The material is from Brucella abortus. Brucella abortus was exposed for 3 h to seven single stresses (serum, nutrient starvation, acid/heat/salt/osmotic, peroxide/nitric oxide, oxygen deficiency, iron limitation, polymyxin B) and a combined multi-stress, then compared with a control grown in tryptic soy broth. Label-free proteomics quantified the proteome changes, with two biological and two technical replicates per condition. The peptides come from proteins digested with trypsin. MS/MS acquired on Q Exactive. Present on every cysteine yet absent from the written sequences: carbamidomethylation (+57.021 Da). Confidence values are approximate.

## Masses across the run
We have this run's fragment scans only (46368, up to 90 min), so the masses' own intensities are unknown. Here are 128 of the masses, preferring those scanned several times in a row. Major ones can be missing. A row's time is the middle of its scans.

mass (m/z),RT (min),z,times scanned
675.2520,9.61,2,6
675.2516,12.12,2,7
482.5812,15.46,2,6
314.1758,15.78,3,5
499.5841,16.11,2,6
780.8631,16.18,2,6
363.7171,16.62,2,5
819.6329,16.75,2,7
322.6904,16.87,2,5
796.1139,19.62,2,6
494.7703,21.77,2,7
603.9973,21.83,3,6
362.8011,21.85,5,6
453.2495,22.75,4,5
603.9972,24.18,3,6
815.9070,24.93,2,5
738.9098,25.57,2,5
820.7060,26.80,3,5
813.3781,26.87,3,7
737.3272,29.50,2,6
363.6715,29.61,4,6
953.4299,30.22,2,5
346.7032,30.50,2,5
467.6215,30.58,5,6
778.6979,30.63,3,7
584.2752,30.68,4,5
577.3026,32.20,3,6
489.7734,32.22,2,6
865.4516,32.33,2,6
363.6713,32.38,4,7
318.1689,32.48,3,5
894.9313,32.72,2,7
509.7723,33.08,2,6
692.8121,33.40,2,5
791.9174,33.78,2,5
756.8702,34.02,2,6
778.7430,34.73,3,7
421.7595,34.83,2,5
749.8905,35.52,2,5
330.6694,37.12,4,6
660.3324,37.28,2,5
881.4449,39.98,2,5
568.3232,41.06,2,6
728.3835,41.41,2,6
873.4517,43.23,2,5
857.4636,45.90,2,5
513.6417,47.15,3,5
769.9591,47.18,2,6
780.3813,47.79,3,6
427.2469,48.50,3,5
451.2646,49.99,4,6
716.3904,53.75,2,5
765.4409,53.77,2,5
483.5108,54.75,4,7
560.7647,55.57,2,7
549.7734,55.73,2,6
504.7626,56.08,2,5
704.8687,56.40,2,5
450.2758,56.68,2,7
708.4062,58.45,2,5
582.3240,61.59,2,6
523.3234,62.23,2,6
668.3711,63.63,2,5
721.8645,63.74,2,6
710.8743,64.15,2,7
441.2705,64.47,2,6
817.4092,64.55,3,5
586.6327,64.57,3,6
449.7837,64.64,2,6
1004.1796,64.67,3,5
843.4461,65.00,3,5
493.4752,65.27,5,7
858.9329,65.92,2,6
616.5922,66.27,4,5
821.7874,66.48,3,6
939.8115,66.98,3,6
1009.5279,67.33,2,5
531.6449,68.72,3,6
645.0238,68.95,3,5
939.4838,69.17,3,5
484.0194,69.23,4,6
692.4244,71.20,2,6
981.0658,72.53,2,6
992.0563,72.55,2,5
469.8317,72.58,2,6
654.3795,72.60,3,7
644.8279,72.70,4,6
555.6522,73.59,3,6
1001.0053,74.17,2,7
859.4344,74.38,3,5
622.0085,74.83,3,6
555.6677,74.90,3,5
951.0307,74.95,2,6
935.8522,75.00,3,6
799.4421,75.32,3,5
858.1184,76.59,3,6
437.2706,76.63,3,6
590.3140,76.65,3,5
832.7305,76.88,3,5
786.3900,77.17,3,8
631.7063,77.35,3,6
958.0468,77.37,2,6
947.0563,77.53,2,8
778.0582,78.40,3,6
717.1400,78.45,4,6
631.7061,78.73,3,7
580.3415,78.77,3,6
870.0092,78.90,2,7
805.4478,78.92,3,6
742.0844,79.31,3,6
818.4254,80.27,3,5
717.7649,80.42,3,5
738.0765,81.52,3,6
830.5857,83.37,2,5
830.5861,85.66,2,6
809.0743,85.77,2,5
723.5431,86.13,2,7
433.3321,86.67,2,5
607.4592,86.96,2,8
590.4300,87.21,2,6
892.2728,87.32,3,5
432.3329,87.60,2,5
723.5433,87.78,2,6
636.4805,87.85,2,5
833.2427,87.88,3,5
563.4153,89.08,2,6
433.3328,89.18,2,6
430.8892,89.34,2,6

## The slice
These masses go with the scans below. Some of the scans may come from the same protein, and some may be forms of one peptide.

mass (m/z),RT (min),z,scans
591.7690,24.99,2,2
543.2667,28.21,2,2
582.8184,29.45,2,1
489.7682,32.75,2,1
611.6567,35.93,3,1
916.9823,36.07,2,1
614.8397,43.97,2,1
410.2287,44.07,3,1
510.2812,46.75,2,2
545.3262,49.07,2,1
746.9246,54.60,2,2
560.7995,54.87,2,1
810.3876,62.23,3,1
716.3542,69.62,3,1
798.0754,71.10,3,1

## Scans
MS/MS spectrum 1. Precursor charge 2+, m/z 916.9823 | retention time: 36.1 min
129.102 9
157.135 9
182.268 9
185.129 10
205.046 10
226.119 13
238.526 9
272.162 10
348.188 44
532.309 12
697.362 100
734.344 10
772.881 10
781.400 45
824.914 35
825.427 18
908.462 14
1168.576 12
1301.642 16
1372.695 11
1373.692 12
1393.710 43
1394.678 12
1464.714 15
Fragment annotation: 348.19 [y3 +SNK], 532.31 [y5 +AL], 1168.58 [y10], 1393.71 [y12 +PQ], 697.36 [y12++], 781.40 [y14++ +PA], 824.91 [y15++ +S], 185.13 [b2 +LA], 272.16 [b3 +S], 1301.64 [b12], 1372.70 [b13 +A], 129.10 [y1-H2O], 772.88 [y14-NH3++], 157.14 [a2], 908.46 [prec-NH3++], 226.12 [internal PQ], 734.34 [internal PQHEEI], 1373.69 [b13 iso1]
Possible sequences:
1. LASPAPQHEEIQALSNK [fairly high, 90%]
Protein: Glycine--tRNA ligase beta subunit (glyS, Q57EW1)

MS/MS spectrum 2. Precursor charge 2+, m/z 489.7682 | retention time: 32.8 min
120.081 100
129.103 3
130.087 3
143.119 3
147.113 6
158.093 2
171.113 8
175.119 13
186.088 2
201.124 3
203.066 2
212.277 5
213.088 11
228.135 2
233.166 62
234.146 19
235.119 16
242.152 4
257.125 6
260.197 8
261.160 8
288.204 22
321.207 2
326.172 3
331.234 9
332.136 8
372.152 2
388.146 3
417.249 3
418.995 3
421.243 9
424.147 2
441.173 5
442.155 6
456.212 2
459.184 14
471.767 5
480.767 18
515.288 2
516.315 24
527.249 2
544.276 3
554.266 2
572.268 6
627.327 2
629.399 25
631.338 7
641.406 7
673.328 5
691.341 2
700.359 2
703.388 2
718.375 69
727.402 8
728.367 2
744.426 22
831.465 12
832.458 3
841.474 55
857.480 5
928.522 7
Fragment annotation: 147.11 [y1 +K], 260.20 [y2 +I], 331.23 [y3 +A], 516.32 [y5 +GQ], 631.34 [y6 +D], 718.38 [y7 +S], 831.47 [y8 +L], 261.16 [b2 +FL], 129.10 [y1-H2O], 130.09 [y1-NH3], 700.36 [y7-H2O], 233.17 [a2], 480.77 [prec-H2O++], 158.09 [internal GQ-CO], 186.09 [internal GQ], 201.12 [internal LS], 203.07 [internal SD], 257.13 [internal GQA], 372.15 [internal DGQA], 388.15 [internal SDGQ], 120.08 [imm F]
Possible sequences:
1. FLSDGQAIK [high, 99%]
Protein: Glycine--tRNA ligase beta subunit (glyS, Q57EW1)
Probable second peptide in the scan: HPDIVELR, 2+, precursor 489.77. Ions: 175.12 [y1], 235.12 [b2], 288.20 [y2], 417.25 [y3], 629.40 [y5], 691.34 [b6], 744.43 [y6], 841.47 [y7]

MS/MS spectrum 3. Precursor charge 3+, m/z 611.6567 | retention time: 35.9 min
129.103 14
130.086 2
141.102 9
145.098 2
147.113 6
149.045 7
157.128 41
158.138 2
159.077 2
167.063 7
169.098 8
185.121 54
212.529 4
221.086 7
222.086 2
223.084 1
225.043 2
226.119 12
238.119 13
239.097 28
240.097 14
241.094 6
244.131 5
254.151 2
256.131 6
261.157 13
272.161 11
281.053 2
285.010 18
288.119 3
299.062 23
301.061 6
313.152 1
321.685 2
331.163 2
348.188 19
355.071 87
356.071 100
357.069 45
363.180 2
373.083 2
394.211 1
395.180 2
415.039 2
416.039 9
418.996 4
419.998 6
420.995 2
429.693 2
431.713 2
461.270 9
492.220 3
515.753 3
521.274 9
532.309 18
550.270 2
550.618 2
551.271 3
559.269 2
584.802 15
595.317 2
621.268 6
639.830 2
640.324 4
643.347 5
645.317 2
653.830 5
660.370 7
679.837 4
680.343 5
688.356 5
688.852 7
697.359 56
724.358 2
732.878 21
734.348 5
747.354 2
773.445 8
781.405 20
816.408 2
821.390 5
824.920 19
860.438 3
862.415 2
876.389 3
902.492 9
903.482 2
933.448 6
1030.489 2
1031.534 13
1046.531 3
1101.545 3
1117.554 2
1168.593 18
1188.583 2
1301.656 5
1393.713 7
Same neutral mass as scan 1, in a different charge state and at about the same time. Recurring here: that scan's b12, y3, y5, y10, y12, y12++, y14++ and y15++.
Fragment annotation: 147.11 [y1 +K], 261.16 [y2 +N], 348.19 [y3 +S], 461.27 [y4 +L], 532.31 [y5 +A], 660.37 [y6 +Q], 773.45 [y7 +I], 902.49 [y8 +E], 1031.53 [y9 +E], 1168.59 [y10 +H], 584.80 [y10++], 1393.71 [y12 +PQ], 697.36 [y12++], 732.88 [y13++ +A], 781.41 [y14++ +P], 521.27 [y14+++], 824.92 [y15++ +S], 860.44 [y16++ +A], 272.16 [b3 +LAS], 1301.66 [b12], 129.10 [y1-H2O], 130.09 [y1-NH3], 244.13 [y2-NH3], 331.16 [y3-NH3], 643.35 [y6-NH3], 321.69 [y6-H2O++], 639.83 [y11-H2O++], 640.32 [y11-NH3++], 688.36 [y12-H2O++], 688.85 [y12-NH3++], 724.36 [y13-NH3++], 816.41 [y15-NH3++], 254.15 [b3-H2O], 238.12 [internal ASP-H2O], 256.13 [internal ASP], 363.18 [internal PQH], 394.21 [internal PAPQ], 492.22 [internal PQHE], 621.27 [internal PQHEE], 734.35 [internal PQHEEI]
Possible sequences:
1. LASPAPQHEEIQALSNK [high, 99%]
Protein: Glycine--tRNA ligase beta subunit (glyS, Q57EW1)

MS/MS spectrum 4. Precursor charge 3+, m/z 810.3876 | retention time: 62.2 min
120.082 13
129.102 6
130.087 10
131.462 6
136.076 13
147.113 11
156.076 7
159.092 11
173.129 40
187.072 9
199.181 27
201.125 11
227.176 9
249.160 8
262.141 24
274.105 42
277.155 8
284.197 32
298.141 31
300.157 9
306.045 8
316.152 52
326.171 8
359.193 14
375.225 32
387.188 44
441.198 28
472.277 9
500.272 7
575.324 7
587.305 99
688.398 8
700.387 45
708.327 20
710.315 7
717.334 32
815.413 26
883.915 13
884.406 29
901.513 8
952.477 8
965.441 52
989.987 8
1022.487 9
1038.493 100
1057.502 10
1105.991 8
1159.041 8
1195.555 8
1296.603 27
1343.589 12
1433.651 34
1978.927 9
Fragment annotation: 147.11 [y1 +K], 262.14 [y2 +D], 375.23 [y3 +L], 587.31 [y5 +PD], 700.39 [y6 +L], 815.41 [y7 +D], 952.48 [y8 +H], 1195.56 [y10 +DQ], 1296.60 [y11 +T], 1433.65 [y12 +H], 717.33 [y12++], 883.92 [y14++ +FW], 965.44 [y15++ +Y], 1057.50 [y17++ +AL], 201.13 [b2 +LS], 316.15 [b3 +D], 387.19 [b4 +A], 500.27 [b5 +L], 129.10 [y1-H2O], 130.09 [y1-NH3], 708.33 [y12-H2O++], 1105.99 [y18-H2O++], 298.14 [b3-H2O], 173.13 [a2], 359.19 [a4], 472.28 [a5], 187.07 [internal DA], 249.16 [internal LY-CO], 274.11 [internal SDA], 277.16 [internal LY], 300.16 [internal DAL], 326.17 [internal DLP], 441.20 [internal DLPD], 120.08 [imm F], 136.08 [imm Y], 159.09 [imm W]
Possible sequences:
1. LSDALYFWHTDQHDLPDLDK [high, 99%]
Protein: Glycine--tRNA ligase beta subunit (glyS, Q57EW1)

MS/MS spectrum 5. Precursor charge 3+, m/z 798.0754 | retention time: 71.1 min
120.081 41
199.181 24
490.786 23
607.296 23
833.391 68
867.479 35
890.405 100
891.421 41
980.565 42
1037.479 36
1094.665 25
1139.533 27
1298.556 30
Fragment annotation: 607.30 [y5], 833.39 [y7 +PE], 890.41 [y8 +G], 1037.48 [y9 +F], 1298.56 [y11 +CT], 867.48 [b7], 980.57 [b8 +I], 490.79 [b8++], 120.08 [imm F]
Possible sequences:
1. WVRPLQSILCTFGPETEETK picked at isotope +1 [fairly high, 90%]
Protein: Glycine--tRNA ligase beta subunit (glyS, Q57EW1)

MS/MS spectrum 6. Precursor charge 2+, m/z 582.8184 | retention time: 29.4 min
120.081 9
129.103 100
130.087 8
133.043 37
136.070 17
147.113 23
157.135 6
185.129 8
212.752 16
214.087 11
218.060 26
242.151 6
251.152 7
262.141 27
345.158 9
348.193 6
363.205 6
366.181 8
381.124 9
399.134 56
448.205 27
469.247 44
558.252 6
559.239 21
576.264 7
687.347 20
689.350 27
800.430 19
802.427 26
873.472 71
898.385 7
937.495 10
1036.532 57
Fragment annotation: 147.11 [y1 +K], 262.14 [y2 +D], 448.21 [y4 +GE], 576.26 [y5 +Q], 689.35 [y6 +L], 802.43 [y7 +L], 873.47 [y8 +A], 1036.53 [y9 +Y], 363.21 [b3 +KYA], 129.10 [y1-H2O], 130.09 [y1-NH3], 558.25 [y5-H2O], 559.24 [y5-NH3], 157.14 [internal AL-CO], 185.13 [internal AL], 242.15 [internal LQ], 348.19 [internal YAL]
Possible sequences:
1. KYALLQGEDK [high, 99%]
Protein: Glycine--tRNA ligase beta subunit (glyS, Q57EW1)

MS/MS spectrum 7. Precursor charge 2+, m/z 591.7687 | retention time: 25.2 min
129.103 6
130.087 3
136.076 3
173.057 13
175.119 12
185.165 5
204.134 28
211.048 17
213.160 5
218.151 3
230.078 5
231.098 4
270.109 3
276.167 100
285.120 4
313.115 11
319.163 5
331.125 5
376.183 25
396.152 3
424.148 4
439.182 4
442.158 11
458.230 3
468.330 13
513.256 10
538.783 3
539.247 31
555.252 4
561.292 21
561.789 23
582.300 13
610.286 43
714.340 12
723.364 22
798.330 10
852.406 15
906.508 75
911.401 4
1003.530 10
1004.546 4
Fragment annotation: 204.13 [y2 +GK], 319.16 [y3 +N[+0.9840]], 376.18 [y4 +G], 539.25 [y5 +Y], 610.29 [y6 +A], 723.36 [y7 +I], 852.41 [y8 +E], 173.06 [b2 +DG], 230.08 [b3 +G], 331.13 [b4 +T], 129.10 [y1-H2O], 130.09 [y1-NH3], 313.12 [b4-H2O], 442.16 [b5-H2O], 136.08 [imm Y]
Possible sequences:
1. DGGTEIAYGN[+0.9840]GK [high, 99%]
Protein: Glycine--tRNA ligase beta subunit (glyS, Q57EW1)

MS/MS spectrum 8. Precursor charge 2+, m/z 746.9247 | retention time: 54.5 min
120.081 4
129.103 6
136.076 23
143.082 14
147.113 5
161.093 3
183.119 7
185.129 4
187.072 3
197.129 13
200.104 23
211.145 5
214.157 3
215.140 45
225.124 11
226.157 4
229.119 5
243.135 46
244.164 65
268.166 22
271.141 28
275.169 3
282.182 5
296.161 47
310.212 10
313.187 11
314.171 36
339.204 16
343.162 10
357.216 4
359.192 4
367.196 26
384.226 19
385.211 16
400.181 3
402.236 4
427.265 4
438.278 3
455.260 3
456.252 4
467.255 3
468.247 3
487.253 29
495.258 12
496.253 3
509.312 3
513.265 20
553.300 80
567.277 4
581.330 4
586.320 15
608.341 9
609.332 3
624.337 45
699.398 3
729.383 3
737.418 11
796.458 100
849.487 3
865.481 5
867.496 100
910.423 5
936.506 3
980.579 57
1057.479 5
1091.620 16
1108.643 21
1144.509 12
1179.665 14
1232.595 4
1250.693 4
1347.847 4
Fragment annotation: 147.11 [y1 +K], 244.16 [y2 +P], 359.19 [y3 +D], 487.25 [y5 +GA], 586.32 [y6 +V], 699.40 [y7 +L], 796.46 [y8 +P], 867.50 [y9 +A], 980.58 [y10 +I], 1108.64 [y11 +Q], 1179.67 [y12 +A], 1250.69 [y13 +A], 243.14 [b2 +EL], 314.17 [b3 +A], 385.21 [b4 +A], 513.27 [b5 +Q], 129.10 [y1-H2O], 226.16 [y2-H2O], 849.49 [y9-H2O], 1091.62 [y11-NH3], 581.33 [y12-H2O++], 225.12 [b2-H2O], 296.16 [b3-H2O], 367.20 [b4-H2O], 495.26 [b5-H2O], 608.34 [b6-H2O], 609.33 [b6-NH3], 215.14 [a2], 357.22 [a4], 143.08 [internal AA], 185.13 [internal LA], 187.07 [internal AD], 200.10 [internal AQ], 211.15 [internal PL], 271.14 [internal AAQ], 282.18 [internal IAP], 310.21 [internal PLV], 313.19 [internal AQI], 343.16 [internal VGAD], 384.23 [internal LAAQ], 553.30 [internal PLVGAD]
Possible sequences:
1. ELAAQIAPLVGADPK [high, 99%]
Protein: Glycine--tRNA ligase beta subunit (glyS, Q57EW1)

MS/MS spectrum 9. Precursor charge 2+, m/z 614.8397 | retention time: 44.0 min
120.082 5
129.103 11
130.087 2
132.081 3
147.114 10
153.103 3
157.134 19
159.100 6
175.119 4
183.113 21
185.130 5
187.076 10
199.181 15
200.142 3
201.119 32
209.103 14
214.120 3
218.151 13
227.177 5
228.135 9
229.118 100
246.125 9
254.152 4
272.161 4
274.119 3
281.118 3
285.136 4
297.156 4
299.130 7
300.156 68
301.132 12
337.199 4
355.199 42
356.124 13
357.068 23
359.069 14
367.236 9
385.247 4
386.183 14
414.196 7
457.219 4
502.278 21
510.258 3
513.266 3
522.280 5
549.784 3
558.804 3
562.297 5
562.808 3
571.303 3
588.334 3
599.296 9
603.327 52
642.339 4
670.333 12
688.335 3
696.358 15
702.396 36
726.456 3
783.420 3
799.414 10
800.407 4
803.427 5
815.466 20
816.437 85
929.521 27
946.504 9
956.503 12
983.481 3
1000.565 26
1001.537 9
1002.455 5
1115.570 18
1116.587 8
Fragment annotation: 147.11 [y1 +K], 218.15 [y2 +A], 502.28 [y4 +FH], 603.33 [y5 +T], 702.40 [y6 +V], 816.44 [y7 +N], 929.52 [y8 +L], 1000.57 [y9 +A], 229.12 [b2 +LD], 300.16 [b3 +A], 129.10 [y1-H2O], 130.09 [y1-NH3], 200.14 [y2-H2O], 337.20 [y3-H2O], 799.41 [y7-NH3], 549.78 [y10-NH3++], 510.26 [b5-NH3], 272.16 [a3], 157.13 [internal AL-CO], 185.13 [internal AL], 209.10 [internal HA], 214.12 [internal NV], 228.14 [internal LN], 285.14 [internal FH], 386.18 [internal TFH], 414.20 [internal DALN], 457.22 [internal TFHA], 120.08 [imm F]
Possible sequences:
1. LDALNVTFHAK [high, 99%]
Protein: Glycine--tRNA ligase beta subunit (glyS, Q57EW1)

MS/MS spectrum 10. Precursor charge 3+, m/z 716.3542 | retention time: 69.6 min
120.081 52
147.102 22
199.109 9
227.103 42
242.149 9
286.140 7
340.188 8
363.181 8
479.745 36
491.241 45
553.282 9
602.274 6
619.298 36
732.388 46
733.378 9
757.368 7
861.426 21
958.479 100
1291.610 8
Fragment annotation: 363.18 [y3 +MGR], 491.24 [y5 +GA], 619.30 [y6 +Q], 732.39 [y7 +L], 861.43 [y8 +E], 958.48 [y9 +P], 479.75 [y9++], 553.28 [y10++ +F], 1291.61 [y12 +GE], 757.37 [b7], 602.27 [y6-NH3], 199.11 [internal PE-CO], 227.10 [internal PE], 242.15 [internal LQ], 286.14 [internal VGE], 340.19 [internal PEL], 120.08 [imm F]
Possible sequences:
1. ADLQTEVVGEFPELQGAMGR [fairly high, 90%]
Protein: Glycine--tRNA ligase beta subunit (glyS, Q57EW1)

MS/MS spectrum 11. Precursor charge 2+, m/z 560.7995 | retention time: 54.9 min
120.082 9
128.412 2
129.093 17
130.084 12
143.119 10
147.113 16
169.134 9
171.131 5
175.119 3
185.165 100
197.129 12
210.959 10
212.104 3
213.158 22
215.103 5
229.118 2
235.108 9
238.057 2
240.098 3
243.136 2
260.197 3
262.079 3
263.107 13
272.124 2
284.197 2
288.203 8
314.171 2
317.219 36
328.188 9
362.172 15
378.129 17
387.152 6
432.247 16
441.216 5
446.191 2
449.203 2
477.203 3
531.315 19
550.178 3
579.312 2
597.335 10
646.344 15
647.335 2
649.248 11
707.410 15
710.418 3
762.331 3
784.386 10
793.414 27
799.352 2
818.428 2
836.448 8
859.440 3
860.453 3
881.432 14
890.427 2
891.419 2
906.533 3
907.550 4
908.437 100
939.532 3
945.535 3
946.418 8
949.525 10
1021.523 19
Fragment annotation: 147.11 [y1 +K], 260.20 [y2 +I], 317.22 [y3 +G], 432.25 [y4 +D], 531.32 [y5 +V], 646.34 [y6 +D], 793.41 [y7 +F], 908.44 [y8 +D], 1021.52 [y9 +I], 213.16 [b2 +VI], 328.19 [b3 +D], 890.43 [y8-H2O], 891.42 [y8-NH3], 185.17 [a2], 215.10 [internal DV], 229.12 [internal ID], 272.12 [internal VDG], 362.17 [internal FDV], 378.13 [internal DFD], 387.15 [internal DVDG], 120.08 [imm F]
Possible sequences:
1. VIDFDVDGIK [high, 99%]
Protein: Glycine--tRNA ligase beta subunit (glyS, Q57EW1)

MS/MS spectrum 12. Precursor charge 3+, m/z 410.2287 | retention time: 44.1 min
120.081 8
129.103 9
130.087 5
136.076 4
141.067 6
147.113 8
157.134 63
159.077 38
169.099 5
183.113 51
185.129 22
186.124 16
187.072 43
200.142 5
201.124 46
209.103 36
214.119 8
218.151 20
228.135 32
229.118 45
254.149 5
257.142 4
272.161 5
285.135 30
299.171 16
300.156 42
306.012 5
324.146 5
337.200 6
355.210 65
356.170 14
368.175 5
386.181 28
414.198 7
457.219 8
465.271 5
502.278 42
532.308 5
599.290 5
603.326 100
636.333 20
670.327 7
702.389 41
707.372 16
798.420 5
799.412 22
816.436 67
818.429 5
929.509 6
Same neutral mass as scan 9, at another charge and at about the same time. Recurring here: that scan's b2, b3, y1, y2, y4, y5, y6 and y7.
Fragment annotation: 147.11 [y1 +K], 218.15 [y2 +A], 355.21 [y3 +H], 502.28 [y4 +F], 603.33 [y5 +T], 702.39 [y6 +V], 816.44 [y7 +N], 229.12 [b2 +LD], 300.16 [b3 +A], 129.10 [y1-H2O], 130.09 [y1-NH3], 200.14 [y2-H2O], 337.20 [y3-H2O], 798.42 [y7-H2O], 799.41 [y7-NH3], 201.12 [a2], 272.16 [a3], 157.13 [internal AL-CO], 159.08 [internal DA-CO], 185.13 [internal AL], 186.12 [internal NV-CO], 187.07 [internal DA], 209.10 [internal HA], 214.12 [internal NV], 228.14 [internal LN], 257.14 [internal FH-CO], 285.14 [internal FH], 299.17 [internal ALN], 356.17 [internal FHA], 368.18 [internal TFH-H2O], 386.18 [internal TFH], 414.20 [internal DALN], 457.22 [internal TFHA], 120.08 [imm F]
Possible sequences:
1. LDALNVTFHAK [high, 99%]
Protein: Glycine--tRNA ligase beta subunit (glyS, Q57EW1)

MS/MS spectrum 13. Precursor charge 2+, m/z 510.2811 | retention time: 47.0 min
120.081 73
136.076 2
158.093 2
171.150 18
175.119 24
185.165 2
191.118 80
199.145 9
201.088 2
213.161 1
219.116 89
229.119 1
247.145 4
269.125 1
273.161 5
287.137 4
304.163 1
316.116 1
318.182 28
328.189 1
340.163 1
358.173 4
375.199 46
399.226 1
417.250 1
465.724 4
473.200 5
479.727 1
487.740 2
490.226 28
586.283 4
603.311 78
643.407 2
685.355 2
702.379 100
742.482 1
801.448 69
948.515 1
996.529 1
Fragment annotation: 175.12 [y1 +R], 304.16 [y2 +E], 375.20 [y3 +A], 490.23 [y4 +D], 603.31 [y5 +L], 702.38 [y6 +V], 801.45 [y7 +V], 948.52 [y8 +F], 219.12 [b2 +AF], 318.18 [b3 +V], 417.25 [b4 +V], 158.09 [y1-NH3], 287.14 [y2-NH3], 358.17 [y3-NH3], 473.20 [y4-NH3], 586.28 [y5-NH3], 685.36 [y6-NH3], 191.12 [a2], 171.15 [internal VV-CO], 185.17 [internal VL-CO], 199.15 [internal VV], 201.09 [internal AE], 213.16 [internal VL], 229.12 [internal LD], 247.15 [internal FV], 316.12 [internal DAE], 328.19 [internal VLD], 399.23 [internal VLDA], 120.08 [imm F]
Possible sequences:
1. AFVVLDAER [high, 99%]
Protein: Glycine--tRNA ligase beta subunit (glyS, Q57EW1)

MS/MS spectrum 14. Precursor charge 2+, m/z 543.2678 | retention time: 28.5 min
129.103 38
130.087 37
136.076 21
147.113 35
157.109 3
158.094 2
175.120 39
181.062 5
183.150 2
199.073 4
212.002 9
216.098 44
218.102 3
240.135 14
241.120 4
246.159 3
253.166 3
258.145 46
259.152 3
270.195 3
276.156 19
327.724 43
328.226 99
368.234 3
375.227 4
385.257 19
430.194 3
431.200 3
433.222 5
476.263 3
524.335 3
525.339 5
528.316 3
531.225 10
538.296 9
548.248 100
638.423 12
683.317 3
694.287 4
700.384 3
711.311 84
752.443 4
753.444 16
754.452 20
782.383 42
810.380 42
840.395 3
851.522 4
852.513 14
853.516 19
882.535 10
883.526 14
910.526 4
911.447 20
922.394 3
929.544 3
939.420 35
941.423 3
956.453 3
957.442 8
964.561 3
Fragment annotation: 147.11 [y1 +K], 276.16 [y2 +E], 375.23 [y3 +V], 433.22 [b3 +RFE], 548.25 [b4 +D], 711.31 [b5 +Y], 810.38 [b6 +V], 939.42 [b7 +E], 129.10 [y1-H2O], 130.09 [y1-NH3], 258.15 [y2-H2O], 531.23 [b4-NH3], 694.29 [b5-NH3], 922.39 [b7-NH3], 683.32 [a5], 782.38 [a6], 136.08 [imm Y]
Possible sequences:
1. RFEDYVEK [high, 99%]
Protein: Glycine--tRNA ligase beta subunit (glyS, Q57EW1)

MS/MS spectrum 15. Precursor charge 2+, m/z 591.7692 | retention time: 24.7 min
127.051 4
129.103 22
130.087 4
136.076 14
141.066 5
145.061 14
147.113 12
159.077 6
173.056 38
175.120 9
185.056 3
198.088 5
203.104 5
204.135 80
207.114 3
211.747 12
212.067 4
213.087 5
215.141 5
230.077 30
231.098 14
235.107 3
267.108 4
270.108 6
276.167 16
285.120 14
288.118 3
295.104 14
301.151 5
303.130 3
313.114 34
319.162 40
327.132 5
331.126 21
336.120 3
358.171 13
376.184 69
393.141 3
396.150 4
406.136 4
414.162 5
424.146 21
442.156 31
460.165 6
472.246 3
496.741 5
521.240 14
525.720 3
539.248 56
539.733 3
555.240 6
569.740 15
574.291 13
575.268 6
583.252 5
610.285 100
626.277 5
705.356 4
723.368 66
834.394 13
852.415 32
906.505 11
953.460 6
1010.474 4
Same precursor as scan 7. The peaks in common include scan 7's b4, y2, y3, y4, y5, y6, y7 and y8.
Fragment annotation: 147.11 [y1 +K], 204.14 [y2 +G], 319.16 [y3 +N[+0.9840]], 376.18 [y4 +G], 539.25 [y5 +Y], 610.29 [y6 +A], 723.37 [y7 +I], 852.42 [y8 +E], 953.46 [y9 +T], 1010.47 [y10 +G], 173.06 [b2 +DG], 230.08 [b3 +G], 331.13 [b4 +T], 460.17 [b5 +E], 129.10 [y1-H2O], 130.09 [y1-NH3], 301.15 [y3-H2O], 358.17 [y4-H2O], 834.39 [y8-H2O], 496.74 [y10-H2O++], 212.07 [b3-H2O], 313.11 [b4-H2O], 442.16 [b5-H2O], 555.24 [b6-H2O], 626.28 [b7-H2O], 145.06 [a2], 303.13 [a4], 583.25 [prec-NH3++], 141.07 [internal GT-H2O], 159.08 [internal GT], 203.10 [internal TE-CO], 207.11 [internal AY-CO], 213.09 [internal TE-H2O], 231.10 [internal TE], 235.11 [internal AY], 270.11 [internal GTE-H2O], 288.12 [internal GTE], 336.12 [internal YGN[+0.9840]], 393.14 [internal YGN[+0.9840]G], 136.08 [imm Y]
Possible sequences:
1. DGGTEIAYGN[+0.9840]GK [high, 98%]
Protein: Glycine--tRNA ligase beta subunit (glyS, Q57EW1)

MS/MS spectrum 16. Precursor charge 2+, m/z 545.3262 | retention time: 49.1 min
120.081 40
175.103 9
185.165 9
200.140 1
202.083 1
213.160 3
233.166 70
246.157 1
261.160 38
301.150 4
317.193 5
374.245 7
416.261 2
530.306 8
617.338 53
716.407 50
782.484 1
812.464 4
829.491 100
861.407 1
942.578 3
Fragment annotation: 246.16 [y2 +AR], 317.19 [y3 +A], 416.26 [y4 +V], 530.31 [y5 +N], 617.34 [y6 +S], 716.41 [y7 +V], 829.49 [y8 +L], 942.58 [y9 +I], 261.16 [b2 +FI], 374.25 [b3 +L], 812.46 [y8-NH3], 233.17 [a2], 185.17 [internal LV-CO], 202.08 [internal SN], 213.16 [internal LV], 301.15 [internal VSN], 120.08 [imm F]
Possible sequences:
1. FILVSNVAAR [high, 99%]
Protein: Glycine--tRNA ligase beta subunit (glyS, Q57EW1)

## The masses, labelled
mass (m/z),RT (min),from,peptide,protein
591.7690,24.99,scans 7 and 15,DGGTEIAYGN[+0.9840]GK,glyS
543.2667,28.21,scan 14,RFEDYVEK,glyS
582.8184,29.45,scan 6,KYALLQGEDK,glyS
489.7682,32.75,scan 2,FLSDGQAIK,glyS
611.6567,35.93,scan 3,LASPAPQHEEIQALSNK,glyS
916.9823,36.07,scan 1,LASPAPQHEEIQALSNK,glyS
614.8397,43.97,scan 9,LDALNVTFHAK,glyS
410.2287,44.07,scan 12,LDALNVTFHAK,glyS
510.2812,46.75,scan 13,AFVVLDAER,glyS
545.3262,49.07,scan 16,FILVSNVAAR,glyS
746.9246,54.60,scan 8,ELAAQIAPLVGADPK,glyS
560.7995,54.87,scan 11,VIDFDVDGIK,glyS
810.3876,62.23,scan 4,LSDALYFWHTDQHDLPDLDK,glyS
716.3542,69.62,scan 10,ADLQTEVVGEFPELQGAMGR,glyS
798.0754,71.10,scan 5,WVRPLQSILCTFGPETEETK picked at isotope +1,glyS

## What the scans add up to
- Scans 1, 2, 3, 4, 5, 6, 7, 8, 9, 10, 11, 12, 13, 14, 15 and 16: 13 peptides of Glycine--tRNA ligase beta subunit (glyS, Q57EW1). These scans cover residues 155-184, 194-202, 205-212, 216-224, 302-340, 346-365, 388-398, 411-425 and 436-465 of its 777 residues.